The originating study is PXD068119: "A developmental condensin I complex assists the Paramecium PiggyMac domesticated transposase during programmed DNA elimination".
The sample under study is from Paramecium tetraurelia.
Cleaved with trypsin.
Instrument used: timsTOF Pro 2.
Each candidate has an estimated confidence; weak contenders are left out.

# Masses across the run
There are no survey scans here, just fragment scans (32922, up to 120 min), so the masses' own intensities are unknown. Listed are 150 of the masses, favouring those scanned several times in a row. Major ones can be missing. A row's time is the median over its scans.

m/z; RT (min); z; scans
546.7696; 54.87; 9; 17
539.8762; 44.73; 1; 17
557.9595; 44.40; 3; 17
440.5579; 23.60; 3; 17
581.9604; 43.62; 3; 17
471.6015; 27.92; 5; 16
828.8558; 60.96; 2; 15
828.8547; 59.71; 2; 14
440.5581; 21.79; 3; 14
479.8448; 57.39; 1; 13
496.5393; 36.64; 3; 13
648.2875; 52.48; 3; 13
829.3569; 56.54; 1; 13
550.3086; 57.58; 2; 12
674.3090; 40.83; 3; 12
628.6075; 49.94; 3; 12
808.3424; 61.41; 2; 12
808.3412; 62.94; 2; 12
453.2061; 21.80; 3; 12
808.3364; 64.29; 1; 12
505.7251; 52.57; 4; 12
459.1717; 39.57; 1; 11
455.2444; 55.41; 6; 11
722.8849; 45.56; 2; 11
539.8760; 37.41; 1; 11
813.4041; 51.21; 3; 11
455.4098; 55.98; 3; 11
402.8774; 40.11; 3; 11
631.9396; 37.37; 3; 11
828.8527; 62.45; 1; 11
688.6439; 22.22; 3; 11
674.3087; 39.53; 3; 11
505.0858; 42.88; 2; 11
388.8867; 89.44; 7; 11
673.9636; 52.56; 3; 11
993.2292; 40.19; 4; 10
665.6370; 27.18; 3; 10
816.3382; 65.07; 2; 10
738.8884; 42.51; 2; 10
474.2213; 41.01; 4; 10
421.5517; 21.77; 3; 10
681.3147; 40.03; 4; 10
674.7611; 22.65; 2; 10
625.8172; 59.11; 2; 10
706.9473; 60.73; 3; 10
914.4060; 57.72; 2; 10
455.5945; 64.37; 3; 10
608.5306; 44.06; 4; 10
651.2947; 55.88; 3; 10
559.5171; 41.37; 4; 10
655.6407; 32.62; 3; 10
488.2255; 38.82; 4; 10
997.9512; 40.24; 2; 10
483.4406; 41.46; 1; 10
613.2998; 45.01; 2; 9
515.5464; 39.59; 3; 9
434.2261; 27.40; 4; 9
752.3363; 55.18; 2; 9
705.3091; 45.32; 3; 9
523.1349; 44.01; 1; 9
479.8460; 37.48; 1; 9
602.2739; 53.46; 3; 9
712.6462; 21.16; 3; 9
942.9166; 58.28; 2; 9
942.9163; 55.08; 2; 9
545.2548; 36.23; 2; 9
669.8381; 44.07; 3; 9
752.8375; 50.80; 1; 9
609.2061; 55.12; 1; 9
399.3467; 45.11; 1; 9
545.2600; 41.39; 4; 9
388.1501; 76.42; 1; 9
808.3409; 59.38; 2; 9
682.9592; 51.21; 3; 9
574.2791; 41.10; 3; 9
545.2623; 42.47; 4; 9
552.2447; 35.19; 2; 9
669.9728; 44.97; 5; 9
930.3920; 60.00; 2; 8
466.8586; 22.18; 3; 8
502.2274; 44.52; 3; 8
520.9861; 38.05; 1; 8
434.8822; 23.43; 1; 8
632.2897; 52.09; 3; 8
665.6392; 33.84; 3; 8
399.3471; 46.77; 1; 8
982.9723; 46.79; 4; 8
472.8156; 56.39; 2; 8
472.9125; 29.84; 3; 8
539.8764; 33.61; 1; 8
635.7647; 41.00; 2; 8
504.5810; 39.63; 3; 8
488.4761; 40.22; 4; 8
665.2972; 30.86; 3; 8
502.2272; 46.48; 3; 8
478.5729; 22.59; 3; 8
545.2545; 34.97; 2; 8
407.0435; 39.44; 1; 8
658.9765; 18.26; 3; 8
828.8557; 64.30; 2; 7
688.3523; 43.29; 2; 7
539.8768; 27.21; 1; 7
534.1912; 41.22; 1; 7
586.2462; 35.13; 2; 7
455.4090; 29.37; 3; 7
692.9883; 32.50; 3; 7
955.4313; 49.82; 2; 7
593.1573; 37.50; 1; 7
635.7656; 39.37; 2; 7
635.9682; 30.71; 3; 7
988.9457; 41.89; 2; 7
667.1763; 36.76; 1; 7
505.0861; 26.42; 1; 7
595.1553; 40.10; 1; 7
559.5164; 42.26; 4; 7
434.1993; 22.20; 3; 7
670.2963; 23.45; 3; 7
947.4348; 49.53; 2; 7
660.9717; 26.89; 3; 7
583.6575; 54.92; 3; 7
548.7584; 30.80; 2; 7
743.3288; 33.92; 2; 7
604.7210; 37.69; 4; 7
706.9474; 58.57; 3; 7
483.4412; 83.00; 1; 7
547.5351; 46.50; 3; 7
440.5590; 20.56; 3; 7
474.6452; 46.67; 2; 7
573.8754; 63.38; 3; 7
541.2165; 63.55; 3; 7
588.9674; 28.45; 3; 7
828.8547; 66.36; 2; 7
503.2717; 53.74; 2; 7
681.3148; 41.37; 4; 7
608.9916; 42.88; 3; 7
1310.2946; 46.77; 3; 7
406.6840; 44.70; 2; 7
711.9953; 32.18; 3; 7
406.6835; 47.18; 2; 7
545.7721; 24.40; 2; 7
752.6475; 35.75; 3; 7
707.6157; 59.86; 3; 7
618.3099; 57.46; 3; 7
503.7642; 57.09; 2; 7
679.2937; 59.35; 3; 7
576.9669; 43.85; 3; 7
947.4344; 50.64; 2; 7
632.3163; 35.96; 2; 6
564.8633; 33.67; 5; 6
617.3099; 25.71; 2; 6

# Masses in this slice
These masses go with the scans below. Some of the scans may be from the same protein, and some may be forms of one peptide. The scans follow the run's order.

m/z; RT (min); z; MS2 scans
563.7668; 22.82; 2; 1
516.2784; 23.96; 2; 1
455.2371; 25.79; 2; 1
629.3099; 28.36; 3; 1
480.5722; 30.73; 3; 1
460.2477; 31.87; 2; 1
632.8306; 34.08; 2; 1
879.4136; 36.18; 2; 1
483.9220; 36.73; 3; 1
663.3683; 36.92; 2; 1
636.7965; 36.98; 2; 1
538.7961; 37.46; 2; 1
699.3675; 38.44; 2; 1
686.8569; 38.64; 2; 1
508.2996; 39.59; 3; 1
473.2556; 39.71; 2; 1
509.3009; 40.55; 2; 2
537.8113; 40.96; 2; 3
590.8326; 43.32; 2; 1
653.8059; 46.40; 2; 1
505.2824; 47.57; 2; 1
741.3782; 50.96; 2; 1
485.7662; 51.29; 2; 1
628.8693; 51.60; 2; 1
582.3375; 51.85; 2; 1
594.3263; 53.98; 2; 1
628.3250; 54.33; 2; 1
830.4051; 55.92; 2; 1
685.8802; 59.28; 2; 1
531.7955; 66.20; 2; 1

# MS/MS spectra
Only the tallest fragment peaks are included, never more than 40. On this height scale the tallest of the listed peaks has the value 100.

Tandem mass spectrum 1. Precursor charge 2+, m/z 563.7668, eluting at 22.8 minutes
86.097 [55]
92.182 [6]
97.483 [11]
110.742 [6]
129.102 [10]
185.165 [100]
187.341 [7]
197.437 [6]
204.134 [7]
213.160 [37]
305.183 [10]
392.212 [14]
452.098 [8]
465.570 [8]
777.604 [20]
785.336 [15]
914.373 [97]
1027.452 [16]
Top hit: VLEDDYSTGK
Confidence: 99%
From: Chromosome undetermined scaffold_95, whole genome shotgun sequence (KdC3, Q3SE04)
Fragment matches:
204.134 → y2+
305.183 → y3+
392.212 → y4+
785.336 → y7+
914.373 → y8+
1027.452 → y9+
213.160 → b2+
129.102 → y1-H2O+
185.165 → a2+
86.097 → immonium L/I

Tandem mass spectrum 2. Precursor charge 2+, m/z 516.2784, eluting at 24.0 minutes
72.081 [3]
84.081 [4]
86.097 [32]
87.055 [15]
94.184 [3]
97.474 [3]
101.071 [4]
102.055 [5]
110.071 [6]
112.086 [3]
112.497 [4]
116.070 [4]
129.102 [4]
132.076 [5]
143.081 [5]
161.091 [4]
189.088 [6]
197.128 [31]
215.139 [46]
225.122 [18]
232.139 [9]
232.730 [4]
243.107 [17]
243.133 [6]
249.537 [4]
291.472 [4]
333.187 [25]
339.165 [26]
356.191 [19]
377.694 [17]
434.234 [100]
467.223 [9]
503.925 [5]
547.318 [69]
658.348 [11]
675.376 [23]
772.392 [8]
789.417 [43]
Top hit: ELNQLTTGR
Confidence: 99%
From: Chromosome undetermined scaffold_95, whole genome shotgun sequence (KdC3, Q3SE04)
Fragment matches:
232.139 → y2+
333.187 → y3+
434.234 → y4+
547.318 → y5+
675.376 → y6+
789.417 → y7+
243.133 → b2+
658.348 → y6-NH3+
772.392 → y7-NH3+
225.122 → b2-H2O+
339.165 → b3-H2O+
467.223 → b4-H2O+
102.055 → a1+
215.139 → a2+
243.107 → int NQ
356.191 → int LNQ
86.097 → immonium L/I
87.055 → immonium N
101.071 → immonium Q
112.086 → immonium R-NH3

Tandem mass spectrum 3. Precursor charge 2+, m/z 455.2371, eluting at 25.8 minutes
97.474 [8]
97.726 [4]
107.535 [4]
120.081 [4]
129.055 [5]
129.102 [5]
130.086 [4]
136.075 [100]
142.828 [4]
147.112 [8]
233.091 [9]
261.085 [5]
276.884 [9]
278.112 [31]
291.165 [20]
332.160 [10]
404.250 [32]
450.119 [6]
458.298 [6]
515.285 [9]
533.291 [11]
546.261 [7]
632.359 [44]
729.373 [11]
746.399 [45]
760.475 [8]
Top hit: YNVELGSK
Confidence: 99%
From: 40S ribosomal protein S8 (GSPATT00000925001, A0CK95)
Fragment matches:
147.112 → y1+
291.165 → y3+
404.250 → y4+
533.291 → y5+
632.359 → y6+
746.399 → y7+
278.112 → b2+
129.102 → y1-H2O+
130.086 → y1-NH3+
515.285 → y5-H2O+
729.373 → y7-NH3+
261.085 → b2-NH3+
136.075 → immonium Y

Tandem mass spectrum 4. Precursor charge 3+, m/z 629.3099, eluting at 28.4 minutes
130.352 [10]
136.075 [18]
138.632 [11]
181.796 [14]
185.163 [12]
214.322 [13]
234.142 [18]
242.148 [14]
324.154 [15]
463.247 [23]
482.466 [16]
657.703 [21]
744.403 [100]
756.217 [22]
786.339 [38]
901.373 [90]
Top hit: KVLQM[Oxidation]AGIQDC[Carbamidomethyl]YTQSK
Confidence: 90%
From: Small ribosomal subunit protein uS5 (GSPATT00029722001, A0BKM4)
Fragment matches:
234.142 → y2+
463.247 → y4+
786.339 → y6+
901.373 → y7+
744.403 → b7+
242.148 → int LQ
136.075 → immonium Y

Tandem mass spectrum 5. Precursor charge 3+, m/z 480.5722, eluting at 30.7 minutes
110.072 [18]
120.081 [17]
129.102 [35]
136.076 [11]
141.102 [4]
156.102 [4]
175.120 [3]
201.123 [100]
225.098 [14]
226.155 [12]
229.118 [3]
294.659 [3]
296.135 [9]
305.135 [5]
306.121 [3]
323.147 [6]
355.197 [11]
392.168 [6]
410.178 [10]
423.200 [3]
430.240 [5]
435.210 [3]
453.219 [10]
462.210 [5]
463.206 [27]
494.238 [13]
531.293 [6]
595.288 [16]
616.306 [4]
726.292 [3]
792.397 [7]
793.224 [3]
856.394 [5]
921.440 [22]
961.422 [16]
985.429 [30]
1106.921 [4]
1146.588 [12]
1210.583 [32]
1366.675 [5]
Top hit: DIPKENFTAM[Oxidation]TR picked at isotope +1
Confidence: 99%
From: Malate dehydrogenase (GSPATT00029080001, A0BHM8)
Fragment matches:
175.120 → y1+
423.200 → y3+
494.238 → y4+
595.288 → y5+
856.394 → y7+
985.429 → y8+
1210.583 → y10+
229.118 → b2+
430.240 → y4-CH4SO+
792.397 → y7-CH4SO+
921.440 → y8-CH4SO+
1146.588 → y10-CH4SO+
201.123 → a2+
226.155 → int PK
355.197 → int PKE
616.306 → int PKENF
120.081 → immonium F

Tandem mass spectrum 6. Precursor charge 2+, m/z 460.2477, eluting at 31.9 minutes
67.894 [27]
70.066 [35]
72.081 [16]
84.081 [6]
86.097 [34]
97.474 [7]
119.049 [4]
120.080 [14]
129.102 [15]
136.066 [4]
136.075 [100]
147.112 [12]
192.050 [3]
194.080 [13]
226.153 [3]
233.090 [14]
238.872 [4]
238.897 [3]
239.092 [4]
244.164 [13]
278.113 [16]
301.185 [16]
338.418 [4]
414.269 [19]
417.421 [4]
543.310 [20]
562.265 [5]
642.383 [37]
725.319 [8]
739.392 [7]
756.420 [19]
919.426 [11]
Top hit: YNVELGPK
Confidence: 99%
From: a variant or close relative of 40S ribosomal protein S8 (GSPATT00000925001, A0CK95)
Fragment matches:
147.112 → y1+
244.164 → y2+
301.185 → y3+
414.269 → y4+
543.310 → y5+
642.383 → y6+
756.420 → y7+
278.113 → b2+
129.102 → y1-H2O+
226.153 → y2-H2O+
739.392 → y7-NH3+
70.066 → immonium P
72.081 → immonium V
84.081 → immonium K-NH3
86.097 → immonium L/I
136.075 → immonium Y

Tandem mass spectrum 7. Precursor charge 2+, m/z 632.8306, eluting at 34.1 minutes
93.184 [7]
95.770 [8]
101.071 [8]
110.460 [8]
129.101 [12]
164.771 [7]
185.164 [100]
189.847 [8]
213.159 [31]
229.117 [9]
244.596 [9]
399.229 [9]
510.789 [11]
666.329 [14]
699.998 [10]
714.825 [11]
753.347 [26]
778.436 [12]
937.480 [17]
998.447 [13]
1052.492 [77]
Top hit: VIDALSNQYNK
Confidence: 99%
From: Uncharacterized protein (GSPATT00027785001, A0BDY7)
Fragment matches:
666.329 → y5+
753.347 → y6+
937.480 → y8+
1052.492 → y9+
213.159 → b2+
399.229 → b4+
129.101 → y1-H2O+
185.164 → a2+
229.117 → int ID
101.071 → immonium Q

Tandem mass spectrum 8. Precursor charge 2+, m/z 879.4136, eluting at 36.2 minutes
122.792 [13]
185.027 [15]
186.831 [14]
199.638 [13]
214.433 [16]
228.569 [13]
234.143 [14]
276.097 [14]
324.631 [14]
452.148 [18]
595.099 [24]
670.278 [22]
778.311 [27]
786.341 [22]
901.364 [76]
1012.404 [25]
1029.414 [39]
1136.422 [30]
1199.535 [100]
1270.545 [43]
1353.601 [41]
Against scan 4, this peptide measures about 128.10 Da lighter. Recurring here: scan 4's y2+, y6+ and y7+.
Top hit: VLQM[Oxidation]AGIQDC[Carbamidomethyl]YTQSK
Confidence: 90%
From: Small ribosomal subunit protein uS5 (GSPATT00029722001, A0BKM4)
Fragment matches:
234.143 → y2+
786.341 → y6+
901.364 → y7+
1029.414 → y8+
1199.535 → y10+
1012.404 → y8-NH3+
1353.601 → y12-CH4SO+
276.097 → int QM[Oxidation]

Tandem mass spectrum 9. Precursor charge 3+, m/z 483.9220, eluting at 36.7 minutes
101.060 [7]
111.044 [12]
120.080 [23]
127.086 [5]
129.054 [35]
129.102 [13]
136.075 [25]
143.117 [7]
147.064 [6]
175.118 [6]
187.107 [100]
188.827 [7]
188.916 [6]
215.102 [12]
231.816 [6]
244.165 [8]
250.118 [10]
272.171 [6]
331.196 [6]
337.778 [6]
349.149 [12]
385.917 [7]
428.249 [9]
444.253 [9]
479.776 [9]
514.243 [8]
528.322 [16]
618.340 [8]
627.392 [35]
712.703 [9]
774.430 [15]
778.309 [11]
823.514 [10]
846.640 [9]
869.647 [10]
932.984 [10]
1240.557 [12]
Top hit: DVNYALM[Oxidation]VGAKPR
Confidence: 99%
From: Malate dehydrogenase (GSPATT00029080001, A0BHM8)
Fragment matches:
175.118 → y1+
272.171 → y2+
528.322 → y5+
627.392 → y6+
774.430 → y7+
444.253 → y8++
479.776 → y9++
215.102 → b2+
823.514 → y8-CH4SO+
187.107 → a2+
349.149 → int NYA
136.075 → immonium Y

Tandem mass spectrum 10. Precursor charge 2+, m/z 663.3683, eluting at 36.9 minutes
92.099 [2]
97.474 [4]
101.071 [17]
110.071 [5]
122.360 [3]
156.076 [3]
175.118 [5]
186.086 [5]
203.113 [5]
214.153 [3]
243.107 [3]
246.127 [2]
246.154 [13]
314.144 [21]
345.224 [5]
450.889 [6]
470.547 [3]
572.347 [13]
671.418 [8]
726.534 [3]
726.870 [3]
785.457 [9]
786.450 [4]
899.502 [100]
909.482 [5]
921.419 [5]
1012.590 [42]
Top hit: ANQINNVNLVAR
Confidence: 99%
From: Ribosomal eL28/Mak16 domain-containing protein (GSPATT00037378001, A0CCS6)
Fragment matches:
175.118 → y1+
246.154 → y2+
345.224 → y3+
572.347 → y5+
671.418 → y6+
785.457 → y7+
899.502 → y8+
1012.590 → y9+
186.086 → b2+
314.144 → b3+
243.107 → int NQ
101.071 → immonium Q

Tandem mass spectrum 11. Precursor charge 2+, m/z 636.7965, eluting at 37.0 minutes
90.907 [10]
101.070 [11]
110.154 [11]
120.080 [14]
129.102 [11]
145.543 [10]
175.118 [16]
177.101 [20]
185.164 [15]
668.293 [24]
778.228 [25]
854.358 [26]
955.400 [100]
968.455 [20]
Top hit: GFITGEEGGYSR
Confidence: 90%
From: Eukaryotic translation initiation factor 3 subunit I (GSPATT00003370001, A0DZD4)
Fragment matches:
175.118 → y1+
668.293 → y6+
854.358 → y8+
955.400 → y9+
177.101 → a2+
120.080 → immonium F

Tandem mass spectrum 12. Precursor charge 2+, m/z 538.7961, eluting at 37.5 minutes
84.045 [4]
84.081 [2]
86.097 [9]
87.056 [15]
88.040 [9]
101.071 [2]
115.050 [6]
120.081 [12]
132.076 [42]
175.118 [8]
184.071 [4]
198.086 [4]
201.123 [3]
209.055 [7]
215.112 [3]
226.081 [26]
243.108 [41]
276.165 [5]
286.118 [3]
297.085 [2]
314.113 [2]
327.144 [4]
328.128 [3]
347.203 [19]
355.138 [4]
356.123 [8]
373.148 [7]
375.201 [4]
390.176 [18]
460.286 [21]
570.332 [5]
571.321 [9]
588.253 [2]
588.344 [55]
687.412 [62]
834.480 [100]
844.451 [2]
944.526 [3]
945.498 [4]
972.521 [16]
Top hit: NQFVQIATR
Confidence: 99%
From: Chromosome undetermined scaffold_95, whole genome shotgun sequence (KdC3, Q3SE04)
Fragment matches:
175.118 → y1+
276.165 → y2+
347.203 → y3+
460.286 → y4+
588.344 → y5+
687.412 → y6+
834.480 → y7+
243.108 → b2+
390.176 → b3+
570.332 → y5-H2O+
571.321 → y5-NH3+
944.526 → y8-H2O+
226.081 → b2-NH3+
373.148 → b3-NH3+
87.056 → a1+
215.112 → a2+
375.201 → int QFV
84.045 → immonium Q-NH3
86.097 → immonium L/I
101.071 → immonium Q
120.081 → immonium F

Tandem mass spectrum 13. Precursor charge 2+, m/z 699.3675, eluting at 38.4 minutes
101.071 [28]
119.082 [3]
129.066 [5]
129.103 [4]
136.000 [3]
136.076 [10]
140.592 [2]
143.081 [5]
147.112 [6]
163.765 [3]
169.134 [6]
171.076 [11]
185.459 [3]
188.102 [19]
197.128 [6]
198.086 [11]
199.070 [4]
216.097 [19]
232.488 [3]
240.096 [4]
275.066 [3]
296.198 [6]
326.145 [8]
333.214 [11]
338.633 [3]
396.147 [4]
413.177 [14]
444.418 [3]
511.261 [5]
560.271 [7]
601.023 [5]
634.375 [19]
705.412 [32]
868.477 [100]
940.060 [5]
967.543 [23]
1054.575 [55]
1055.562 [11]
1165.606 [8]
Top hit: NTQSVYASTLSVK
Confidence: 99%
From: Ribosomal eL28/Mak16 domain-containing protein (GSPATT00037378001, A0CCS6)
Fragment matches:
147.112 → y1+
333.214 → y3+
634.375 → y6+
705.412 → y7+
868.477 → y8+
967.543 → y9+
1054.575 → y10+
216.097 → b2+
129.103 → y1-H2O+
1165.606 → y11-NH3+
198.086 → b2-H2O+
199.070 → b2-NH3+
326.145 → b3-H2O+
413.177 → b4-H2O+
188.102 → a2+
101.071 → immonium Q
136.076 → immonium Y

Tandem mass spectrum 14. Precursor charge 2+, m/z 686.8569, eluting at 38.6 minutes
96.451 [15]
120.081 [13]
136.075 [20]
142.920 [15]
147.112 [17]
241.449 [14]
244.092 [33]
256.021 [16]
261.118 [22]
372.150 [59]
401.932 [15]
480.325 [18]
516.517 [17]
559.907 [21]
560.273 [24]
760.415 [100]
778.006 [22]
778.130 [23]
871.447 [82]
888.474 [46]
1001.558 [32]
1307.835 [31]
Top hit: QDQLQLEKENK
Confidence: 99%
From: Transmembrane protein (GSPATT00011478001, A0CYL0)
Fragment matches:
147.112 → y1+
760.415 → y6+
888.474 → y7+
1001.558 → y8+
244.092 → b2+
372.150 → b3+
871.447 → y7-NH3+

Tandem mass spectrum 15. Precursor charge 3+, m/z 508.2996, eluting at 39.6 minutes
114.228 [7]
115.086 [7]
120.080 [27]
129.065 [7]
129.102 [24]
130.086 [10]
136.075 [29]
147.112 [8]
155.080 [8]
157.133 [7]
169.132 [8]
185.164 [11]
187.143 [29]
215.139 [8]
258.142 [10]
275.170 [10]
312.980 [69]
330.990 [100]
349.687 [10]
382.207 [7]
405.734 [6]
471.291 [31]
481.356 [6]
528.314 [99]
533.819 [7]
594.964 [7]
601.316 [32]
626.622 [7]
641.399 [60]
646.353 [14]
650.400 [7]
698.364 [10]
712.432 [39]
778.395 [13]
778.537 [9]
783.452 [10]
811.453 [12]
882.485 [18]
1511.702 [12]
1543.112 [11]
Top hit: TLKEEPLAIGPVQK
Confidence: 99%
From: Small ribosomal subunit protein uS5 (GSPATT00029722001, A0BKM4)
Fragment matches:
147.112 → y1+
275.170 → y2+
471.291 → y4+
528.314 → y5+
641.399 → y6+
712.432 → y7+
215.139 → b2+
601.316 → b5+
698.364 → b6+
349.687 → b6++
811.453 → b7+
882.485 → b8+
129.102 → y1-H2O+
130.086 → y1-NH3+
258.142 → y2-NH3+
187.143 → a2+
783.452 → a7+
155.080 → int GP
382.207 → int GPVQ

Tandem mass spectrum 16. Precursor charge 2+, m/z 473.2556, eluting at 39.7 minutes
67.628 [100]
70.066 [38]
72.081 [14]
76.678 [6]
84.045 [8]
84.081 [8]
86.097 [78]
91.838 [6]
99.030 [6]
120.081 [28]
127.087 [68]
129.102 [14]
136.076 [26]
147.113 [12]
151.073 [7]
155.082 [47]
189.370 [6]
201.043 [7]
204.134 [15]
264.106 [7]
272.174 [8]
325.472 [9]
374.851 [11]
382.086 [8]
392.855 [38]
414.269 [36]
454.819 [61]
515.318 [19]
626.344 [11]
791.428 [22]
Top hit: GPFETPIGK
Confidence: 99%
From: Isopropylmalate dehydrogenase-like domain-containing protein (GSPATT00025896001, A0EE35)
Fragment matches:
147.113 → y1+
204.134 → y2+
414.269 → y4+
515.318 → y5+
791.428 → y7+
155.082 → b2+
129.102 → y1-H2O+
626.344 → y6-H2O+
127.087 → a2+
70.066 → immonium P
84.045 → immonium E-H2O
84.081 → immonium K-NH3
86.097 → immonium L/I
120.081 → immonium F

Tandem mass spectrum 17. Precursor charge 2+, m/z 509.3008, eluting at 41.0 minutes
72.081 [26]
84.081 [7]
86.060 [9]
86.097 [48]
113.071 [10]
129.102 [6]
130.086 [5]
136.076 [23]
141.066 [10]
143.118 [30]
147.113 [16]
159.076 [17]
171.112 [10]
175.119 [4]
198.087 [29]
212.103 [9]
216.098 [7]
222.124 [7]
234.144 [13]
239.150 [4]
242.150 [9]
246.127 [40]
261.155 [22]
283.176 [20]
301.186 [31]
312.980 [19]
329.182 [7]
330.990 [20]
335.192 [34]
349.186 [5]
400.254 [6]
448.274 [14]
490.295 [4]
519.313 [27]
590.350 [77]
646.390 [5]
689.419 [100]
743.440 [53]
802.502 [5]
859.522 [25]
Top hit: GTGIVAAITSK
Confidence: 99%
From: Small ribosomal subunit protein uS5 (GSPATT00029722001, A0BKM4)
Fragment matches:
147.113 → y1+
234.144 → y2+
335.192 → y3+
448.274 → y4+
519.313 → y5+
590.350 → y6+
689.419 → y7+
802.502 → y8+
859.522 → y9+
159.076 → b2+
216.098 → b3+
329.182 → b4+
129.102 → y1-H2O+
130.086 → y1-NH3+
141.066 → b2-H2O+
198.087 → b3-H2O+
301.186 → a4+
143.118 → int GI-CO
171.112 → int GI
242.150 → int VAA
72.081 → immonium V
84.081 → immonium K-NH3
86.097 → immonium L/I

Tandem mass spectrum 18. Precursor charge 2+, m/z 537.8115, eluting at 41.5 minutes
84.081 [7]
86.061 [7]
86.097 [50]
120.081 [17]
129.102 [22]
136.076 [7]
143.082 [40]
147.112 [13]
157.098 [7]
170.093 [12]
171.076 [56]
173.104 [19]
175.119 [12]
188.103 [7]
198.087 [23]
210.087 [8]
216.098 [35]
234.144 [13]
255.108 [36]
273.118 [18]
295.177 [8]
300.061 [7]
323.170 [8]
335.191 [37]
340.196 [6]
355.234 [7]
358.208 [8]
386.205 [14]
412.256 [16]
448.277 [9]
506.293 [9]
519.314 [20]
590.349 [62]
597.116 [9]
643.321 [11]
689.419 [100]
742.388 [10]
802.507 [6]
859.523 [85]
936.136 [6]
Compared with scan 17, the neutral mass is about 57.02 Da heavier. Recurring here: that scan's y2+, y3+, y4+, y5+, y6+, y7+, y8+ and y9+. Shifted by that mass: scan 17's b2+ to 216.098, b3+ to 273.118, b4+ to 386.205.
Top hit: [Carbamidomethyl]-GTGIVAAITSK
Confidence: 65%
From: Small ribosomal subunit protein uS5 (GSPATT00029722001, A0BKM4), if the peptide is right
Fragment matches:
147.112 → y1+
234.144 → y2+
335.191 → y3+
448.277 → y4+
519.314 → y5+
590.349 → y6+
689.419 → y7+
802.507 → y8+
859.523 → y9+
216.098 → b2+
273.118 → b3+
386.205 → b4+
129.102 → y1-H2O+
198.087 → b2-H2O+
255.108 → b3-H2O+
188.103 → a2+
358.208 → a4+
143.082 → int AA
355.234 → int IVAA
84.081 → immonium K-NH3
86.097 → immonium L/I

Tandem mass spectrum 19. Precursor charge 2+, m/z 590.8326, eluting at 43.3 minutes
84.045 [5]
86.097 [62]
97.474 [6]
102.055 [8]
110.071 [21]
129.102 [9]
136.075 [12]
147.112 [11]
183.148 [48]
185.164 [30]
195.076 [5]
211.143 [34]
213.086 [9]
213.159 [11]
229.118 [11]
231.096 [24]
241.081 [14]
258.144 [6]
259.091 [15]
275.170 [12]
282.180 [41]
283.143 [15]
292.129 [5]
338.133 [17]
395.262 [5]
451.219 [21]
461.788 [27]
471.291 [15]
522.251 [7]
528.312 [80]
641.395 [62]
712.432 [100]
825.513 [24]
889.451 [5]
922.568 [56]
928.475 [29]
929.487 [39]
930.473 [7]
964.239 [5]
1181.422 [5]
Relative to scan 15, this peptide measures about 342.23 Da lighter. Shared peaks include that scan's y1+, y2+, y4+, y5+, y6+ and y7+. Moved by the same mass: that scan's b5+ to 259.091 (b2+ here).
Top hit: EEPLAIGPVQK
Confidence: 99%
From: Small ribosomal subunit protein uS5 (GSPATT00029722001, A0BKM4)
Fragment matches:
147.112 → y1+
275.170 → y2+
471.291 → y4+
528.312 → y5+
641.395 → y6+
712.432 → y7+
825.513 → y8+
922.568 → y9+
461.788 → y9++
259.091 → b2+
129.102 → y1-H2O+
258.144 → y2-NH3+
241.081 → b2-H2O+
338.133 → b3-H2O+
451.219 → b4-H2O+
522.251 → b5-H2O+
102.055 → a1+
231.096 → a2+
183.148 → int PL-CO
211.143 → int PL
282.180 → int PLA
395.262 → int PLAI
84.045 → immonium E-H2O
86.097 → immonium L/I

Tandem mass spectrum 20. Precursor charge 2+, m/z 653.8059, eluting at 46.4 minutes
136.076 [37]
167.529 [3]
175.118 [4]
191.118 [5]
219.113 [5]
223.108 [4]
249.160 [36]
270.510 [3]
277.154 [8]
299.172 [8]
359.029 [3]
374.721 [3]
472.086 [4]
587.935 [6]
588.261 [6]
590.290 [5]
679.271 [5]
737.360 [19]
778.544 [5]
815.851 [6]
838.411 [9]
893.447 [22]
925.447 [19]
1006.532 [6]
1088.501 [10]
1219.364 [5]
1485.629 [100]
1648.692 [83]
Top hit: AFYSTFATQDR
Confidence: 99%
From: Probable enoyl-CoA hydratase, mitochondrial (GSPATT00037598001, A0CEE4)
Fragment matches:
175.118 → y1+
590.290 → y5+
737.360 → y6+
838.411 → y7+
925.447 → y8+
1088.501 → y9+
219.113 → b2+
191.118 → a2+
136.076 → immonium Y

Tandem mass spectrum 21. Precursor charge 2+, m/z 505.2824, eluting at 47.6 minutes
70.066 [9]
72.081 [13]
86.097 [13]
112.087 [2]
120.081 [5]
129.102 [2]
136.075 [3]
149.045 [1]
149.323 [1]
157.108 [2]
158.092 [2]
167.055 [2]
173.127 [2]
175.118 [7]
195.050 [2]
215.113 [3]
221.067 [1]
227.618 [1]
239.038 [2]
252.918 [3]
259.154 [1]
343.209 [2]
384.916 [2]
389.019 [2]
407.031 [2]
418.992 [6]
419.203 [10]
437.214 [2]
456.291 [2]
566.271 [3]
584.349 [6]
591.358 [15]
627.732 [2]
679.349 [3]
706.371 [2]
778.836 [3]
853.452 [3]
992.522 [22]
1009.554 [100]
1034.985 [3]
Top hit: RFDFLVGR
Confidence: 99%
From: Chromosome undetermined scaffold_95, whole genome shotgun sequence (KdC3, Q3SE04)
Fragment matches:
175.118 → y1+
591.358 → y5+
853.452 → y7+
419.203 → b3+
566.271 → b4+
679.349 → b5+
157.108 → y1-H2O+
158.092 → y1-NH3+
215.113 → y2-NH3+
1009.554 → parent+
72.081 → immonium V
86.097 → immonium L/I
112.087 → immonium R-NH3
120.081 → immonium F

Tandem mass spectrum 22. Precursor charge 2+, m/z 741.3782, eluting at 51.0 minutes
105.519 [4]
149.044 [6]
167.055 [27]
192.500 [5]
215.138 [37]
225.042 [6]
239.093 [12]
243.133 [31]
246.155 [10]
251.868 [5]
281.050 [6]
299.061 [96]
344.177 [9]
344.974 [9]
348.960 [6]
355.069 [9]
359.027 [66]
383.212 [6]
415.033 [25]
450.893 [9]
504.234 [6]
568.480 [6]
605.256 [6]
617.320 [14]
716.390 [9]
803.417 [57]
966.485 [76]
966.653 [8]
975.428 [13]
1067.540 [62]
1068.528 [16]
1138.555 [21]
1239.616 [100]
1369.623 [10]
Top hit: IETATYSVLEEAR
Confidence: 99%
From: Isopropylmalate dehydrogenase-like domain-containing protein (GSPATT00025896001, A0EE35)
Fragment matches:
246.155 → y2+
504.234 → y4+
617.320 → y5+
716.390 → y6+
803.417 → y7+
966.485 → y8+
1067.540 → y9+
1138.555 → y10+
1239.616 → y11+
243.133 → b2+
344.177 → b3+
215.138 → a2+

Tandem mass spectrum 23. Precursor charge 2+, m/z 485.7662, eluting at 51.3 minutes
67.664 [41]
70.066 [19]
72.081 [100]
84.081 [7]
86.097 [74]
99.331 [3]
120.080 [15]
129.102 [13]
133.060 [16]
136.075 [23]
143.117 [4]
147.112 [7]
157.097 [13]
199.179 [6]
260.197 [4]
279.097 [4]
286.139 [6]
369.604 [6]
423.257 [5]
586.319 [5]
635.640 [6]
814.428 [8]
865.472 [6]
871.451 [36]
Top hit: VGLDYYIK
Confidence: 99%
From: PX domain-containing protein (GSPATT00027589001, A0BDE4)
Fragment matches:
147.112 → y1+
260.197 → y2+
423.257 → y3+
586.319 → y4+
814.428 → y6+
871.451 → y7+
157.097 → b2+
129.102 → a2+
279.097 → int DY
286.139 → int GLD
72.081 → immonium V
84.081 → immonium K-NH3
86.097 → immonium L/I
136.075 → immonium Y

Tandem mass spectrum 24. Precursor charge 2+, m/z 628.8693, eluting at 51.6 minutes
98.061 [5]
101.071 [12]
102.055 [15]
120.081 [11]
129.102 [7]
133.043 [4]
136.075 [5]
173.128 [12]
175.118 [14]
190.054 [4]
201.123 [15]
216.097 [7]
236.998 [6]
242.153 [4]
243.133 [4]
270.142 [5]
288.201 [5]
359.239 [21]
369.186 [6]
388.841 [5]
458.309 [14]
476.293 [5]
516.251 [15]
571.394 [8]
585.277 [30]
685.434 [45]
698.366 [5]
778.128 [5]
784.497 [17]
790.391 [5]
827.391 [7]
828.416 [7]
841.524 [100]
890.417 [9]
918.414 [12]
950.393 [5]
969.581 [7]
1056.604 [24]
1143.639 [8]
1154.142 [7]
Top hit: LSSQGVNLVALR
Confidence: 99%
From: D-lactate dehydrogenase (GSPATT00008304001, A0CM08)
Fragment matches:
175.118 → y1+
288.201 → y2+
359.239 → y3+
458.309 → y4+
571.394 → y5+
685.434 → y6+
784.497 → y7+
841.524 → y8+
969.581 → y9+
1056.604 → y10+
1143.639 → y11+
201.123 → b2+
270.142 → b3-H2O+
173.128 → a2+
216.097 → int SQ
101.071 → immonium Q

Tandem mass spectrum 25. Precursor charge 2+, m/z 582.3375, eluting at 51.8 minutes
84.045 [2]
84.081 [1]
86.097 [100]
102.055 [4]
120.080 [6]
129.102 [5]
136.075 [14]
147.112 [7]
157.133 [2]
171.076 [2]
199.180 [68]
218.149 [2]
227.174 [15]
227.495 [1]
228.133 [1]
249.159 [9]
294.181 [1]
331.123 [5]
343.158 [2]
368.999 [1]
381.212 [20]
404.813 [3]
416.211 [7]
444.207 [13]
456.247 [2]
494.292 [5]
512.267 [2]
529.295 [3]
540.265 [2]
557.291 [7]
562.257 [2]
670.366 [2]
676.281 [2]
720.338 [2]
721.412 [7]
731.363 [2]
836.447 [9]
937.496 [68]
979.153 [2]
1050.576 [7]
Top hit: IITDNLIYAK
Confidence: 99%
From: Nop domain-containing protein (GSPATT00005327001, A0BPW0)
Fragment matches:
147.112 → y1+
218.149 → y2+
381.212 → y3+
494.292 → y4+
721.412 → y6+
836.447 → y7+
937.496 → y8+
1050.576 → y9+
227.174 → b2+
557.291 → b5+
670.366 → b6+
129.102 → y1-H2O+
540.265 → b5-NH3+
199.180 → a2+
529.295 → a5+
228.133 → int NL
331.123 → int TDN
343.158 → int DNL
444.207 → int ITDN
84.081 → immonium K-NH3
86.097 → immonium L/I
136.075 → immonium Y

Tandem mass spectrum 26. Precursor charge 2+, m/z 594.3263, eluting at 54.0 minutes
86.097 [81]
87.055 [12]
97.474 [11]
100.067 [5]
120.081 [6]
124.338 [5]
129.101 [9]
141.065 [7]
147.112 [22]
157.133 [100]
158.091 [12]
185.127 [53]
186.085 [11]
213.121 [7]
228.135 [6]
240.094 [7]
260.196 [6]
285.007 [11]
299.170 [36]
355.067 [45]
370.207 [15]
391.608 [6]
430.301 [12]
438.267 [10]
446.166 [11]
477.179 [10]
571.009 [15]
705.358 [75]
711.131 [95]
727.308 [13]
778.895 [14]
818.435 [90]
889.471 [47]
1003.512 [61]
Top hit: ALNALC[Carbamidomethyl]DGLIK
Confidence: 99%
From: Probable enoyl-CoA hydratase, mitochondrial (GSPATT00037598001, A0CEE4)
Fragment matches:
147.112 → y1+
260.196 → y2+
430.301 → y4+
705.358 → y6+
818.435 → y7+
889.471 → y8+
1003.512 → y9+
185.127 → b2+
299.170 → b3+
370.207 → b4+
129.101 → y1-H2O+
157.133 → a2+
158.091 → int NA-CO
186.085 → int NA
228.135 → int LN
446.166 → int LC[Carbamidomethyl]DG
86.097 → immonium L/I
87.055 → immonium N

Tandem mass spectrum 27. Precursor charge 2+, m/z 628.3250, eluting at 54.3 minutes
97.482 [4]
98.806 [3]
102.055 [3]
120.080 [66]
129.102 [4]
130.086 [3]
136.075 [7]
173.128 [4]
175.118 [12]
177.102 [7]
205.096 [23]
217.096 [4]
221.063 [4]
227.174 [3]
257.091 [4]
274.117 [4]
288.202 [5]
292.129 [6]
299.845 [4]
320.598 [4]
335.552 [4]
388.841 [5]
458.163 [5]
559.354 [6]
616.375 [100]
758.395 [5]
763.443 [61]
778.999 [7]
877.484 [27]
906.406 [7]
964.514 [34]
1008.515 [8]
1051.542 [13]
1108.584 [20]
Top hit: FGSSNFGSAILR
Confidence: 99%
From: Chromosome undetermined scaffold_95, whole genome shotgun sequence (KdC3, Q3SE04)
Fragment matches:
175.118 → y1+
288.202 → y2+
559.354 → y5+
616.375 → y6+
763.443 → y7+
877.484 → y8+
964.514 → y9+
1051.542 → y10+
205.096 → b2+
292.129 → b3+
274.117 → b3-H2O+
177.102 → a2+
227.174 → int IL
120.080 → immonium F

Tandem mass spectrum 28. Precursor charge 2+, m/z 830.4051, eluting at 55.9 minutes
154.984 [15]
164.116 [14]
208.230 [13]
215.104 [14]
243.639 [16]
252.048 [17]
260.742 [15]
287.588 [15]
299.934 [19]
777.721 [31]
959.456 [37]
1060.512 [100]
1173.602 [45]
Top hit: VDNSALTGEC[Carbamidomethyl]DPLLR
Confidence: 90%
From: Cation-transporting P-type ATPase N-terminal domain-containing protein (GSPATT00006140001, A0C0H0)
Fragment matches:
959.456 → y8+
1060.512 → y9+
1173.602 → y10+
215.104 → b2+

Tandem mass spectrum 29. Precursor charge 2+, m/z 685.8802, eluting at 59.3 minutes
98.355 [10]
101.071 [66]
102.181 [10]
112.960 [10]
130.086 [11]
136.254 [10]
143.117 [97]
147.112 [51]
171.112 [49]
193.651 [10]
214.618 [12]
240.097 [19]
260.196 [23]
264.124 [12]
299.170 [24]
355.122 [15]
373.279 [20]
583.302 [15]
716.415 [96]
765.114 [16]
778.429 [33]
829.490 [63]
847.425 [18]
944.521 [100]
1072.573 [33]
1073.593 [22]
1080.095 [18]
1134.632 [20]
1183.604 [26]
Top hit: AVQQDIEDVIIK
Confidence: 99%
From: Uncharacterized protein (GSPATT00027785001, A0BDY7)
Fragment matches:
147.112 → y1+
260.196 → y2+
373.279 → y3+
716.415 → y6+
829.490 → y7+
944.521 → y8+
1072.573 → y9+
171.112 → b2+
299.170 → b3+
130.086 → y1-NH3+
1183.604 → y10-NH3+
143.117 → a2+
101.071 → immonium Q

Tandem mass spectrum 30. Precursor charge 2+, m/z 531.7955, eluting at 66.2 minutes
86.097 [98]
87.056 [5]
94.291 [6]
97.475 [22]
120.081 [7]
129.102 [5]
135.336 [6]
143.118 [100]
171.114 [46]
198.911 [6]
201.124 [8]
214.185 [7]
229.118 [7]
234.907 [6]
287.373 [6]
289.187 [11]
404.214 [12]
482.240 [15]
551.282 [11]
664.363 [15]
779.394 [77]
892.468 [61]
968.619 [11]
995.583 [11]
Top hit: AVIDIFDAAK
Confidence: 99%
From: Isopropylmalate dehydrogenase-like domain-containing protein (GSPATT00025896001, A0EE35)
Fragment matches:
289.187 → y3+
404.214 → y4+
551.282 → y5+
664.363 → y6+
779.394 → y7+
171.114 → b2+
129.102 → y1-H2O+
201.124 → y2-NH3+
143.118 → a2+
229.118 → int ID
86.097 → immonium L/I
120.081 → immonium F

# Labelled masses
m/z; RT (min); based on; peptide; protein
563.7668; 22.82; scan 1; VLEDDYSTGK; KdC3
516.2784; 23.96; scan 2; ELNQLTTGR; KdC3
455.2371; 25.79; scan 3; YNVELGSK; 40S ribosomal protein S8 (A0CK95)
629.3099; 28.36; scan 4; KVLQM[Oxidation]AGIQDC[Carbamidomethyl]YTQSK; Small ribosomal subunit protein uS5 (A0BKM4)
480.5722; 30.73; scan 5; DIPKENFTAM[Oxidation]TR picked at isotope +1; Malate dehydrogenase (A0BHM8)
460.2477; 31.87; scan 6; YNVELGPK; a variant or close relative of 40S ribosomal protein S8 (A0CK95)
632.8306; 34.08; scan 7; VIDALSNQYNK; Uncharacterized protein (A0BDY7)
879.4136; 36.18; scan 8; VLQM[Oxidation]AGIQDC[Carbamidomethyl]YTQSK; Small ribosomal subunit protein uS5 (A0BKM4)
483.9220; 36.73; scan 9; DVNYALM[Oxidation]VGAKPR; Malate dehydrogenase (A0BHM8)
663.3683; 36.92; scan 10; ANQINNVNLVAR; Ribosomal eL28/Mak16 domain-containing protein (A0CCS6)
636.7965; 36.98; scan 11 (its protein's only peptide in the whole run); GFITGEEGGYSR; Eukaryotic translation initiation factor 3 subunit I (A0DZD4) (rests on one peptide)
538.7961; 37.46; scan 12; NQFVQIATR; KdC3
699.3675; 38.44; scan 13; NTQSVYASTLSVK; Ribosomal eL28/Mak16 domain-containing protein (A0CCS6)
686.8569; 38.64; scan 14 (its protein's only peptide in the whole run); QDQLQLEKENK; Transmembrane protein (A0CYL0) (rests on one peptide)
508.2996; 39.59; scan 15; TLKEEPLAIGPVQK; Small ribosomal subunit protein uS5 (A0BKM4)
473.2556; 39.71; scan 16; GPFETPIGK; Isopropylmalate dehydrogenase-like domain-containing protein (A0EE35)
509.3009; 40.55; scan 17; GTGIVAAITSK; Small ribosomal subunit protein uS5 (A0BKM4)
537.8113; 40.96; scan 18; [Carbamidomethyl]-GTGIVAAITSK (uncertain); Small ribosomal subunit protein uS5 (A0BKM4), if the peptide is right
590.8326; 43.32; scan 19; EEPLAIGPVQK; Small ribosomal subunit protein uS5 (A0BKM4)
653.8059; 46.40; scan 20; AFYSTFATQDR; Probable enoyl-CoA hydratase, mitochondrial (A0CEE4)
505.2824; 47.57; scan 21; RFDFLVGR; KdC3
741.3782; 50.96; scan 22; IETATYSVLEEAR; Isopropylmalate dehydrogenase-like domain-containing protein (A0EE35)
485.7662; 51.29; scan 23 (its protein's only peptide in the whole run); VGLDYYIK; PX domain-containing protein (A0BDE4) (rests on one peptide)
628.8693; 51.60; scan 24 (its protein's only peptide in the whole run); LSSQGVNLVALR; D-lactate dehydrogenase (A0CM08) (rests on one peptide)
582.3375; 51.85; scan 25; IITDNLIYAK; Nop domain-containing protein (A0BPW0)
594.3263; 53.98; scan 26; ALNALC[Carbamidomethyl]DGLIK; Probable enoyl-CoA hydratase, mitochondrial (A0CEE4)
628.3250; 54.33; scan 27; FGSSNFGSAILR; KdC3
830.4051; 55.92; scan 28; VDNSALTGEC[Carbamidomethyl]DPLLR; Cation-transporting P-type ATPase N-terminal domain-containing protein (A0C0H0)
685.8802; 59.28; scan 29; AVQQDIEDVIIK; Uncharacterized protein (A0BDY7)
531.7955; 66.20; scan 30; AVIDIFDAAK; Isopropylmalate dehydrogenase-like domain-containing protein (A0EE35)

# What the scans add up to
- Scans 1, 2, 12, 21 and 27: 5 peptides of Chromosome undetermined scaffold_95, whole genome shotgun sequence (KdC3, Q3SE04). These scans cover residues 23-32, 72-80, 110-121, 177-184 and 205-213 of its 311 residues.
- Scans 3 and 6: 2 peptides of 40S ribosomal protein S8 (GSPATT00000925001, A0CK95) or of its close relatives.
- Scans 4, 8, 15, 17 and 19: 5 peptides of Small ribosomal subunit protein uS5 (GSPATT00029722001, A0BKM4). These scans cover residues 98-111 and 198-224 of its 274 residues. Scan 18 may belong here too.
- Scans 5 and 9: 2 peptides of Malate dehydrogenase (GSPATT00029080001, A0BHM8). These scans cover residues 116-128 and 182-193 of its 360 residues.
- Scans 7 and 29: 2 peptides of Uncharacterized protein (GSPATT00027785001, A0BDY7). These scans cover residues 483-494 and 593-603 of its 612 residues.
- Scans 10 and 13: 2 peptides of Ribosomal eL28/Mak16 domain-containing protein (GSPATT00037378001, A0CCS6). These scans cover residues 58-69 and 83-95 of its 147 residues.
- Scans 16, 22 and 30: 3 peptides of Isopropylmalate dehydrogenase-like domain-containing protein (GSPATT00025896001, A0EE35). These scans cover residues 36-45, 84-92 and 313-325 of its 348 residues.
- Scans 20 and 26: 2 peptides of Probable enoyl-CoA hydratase, mitochondrial (GSPATT00037598001, A0CEE4). These scans cover residues 33-43 and 238-248 of its 266 residues.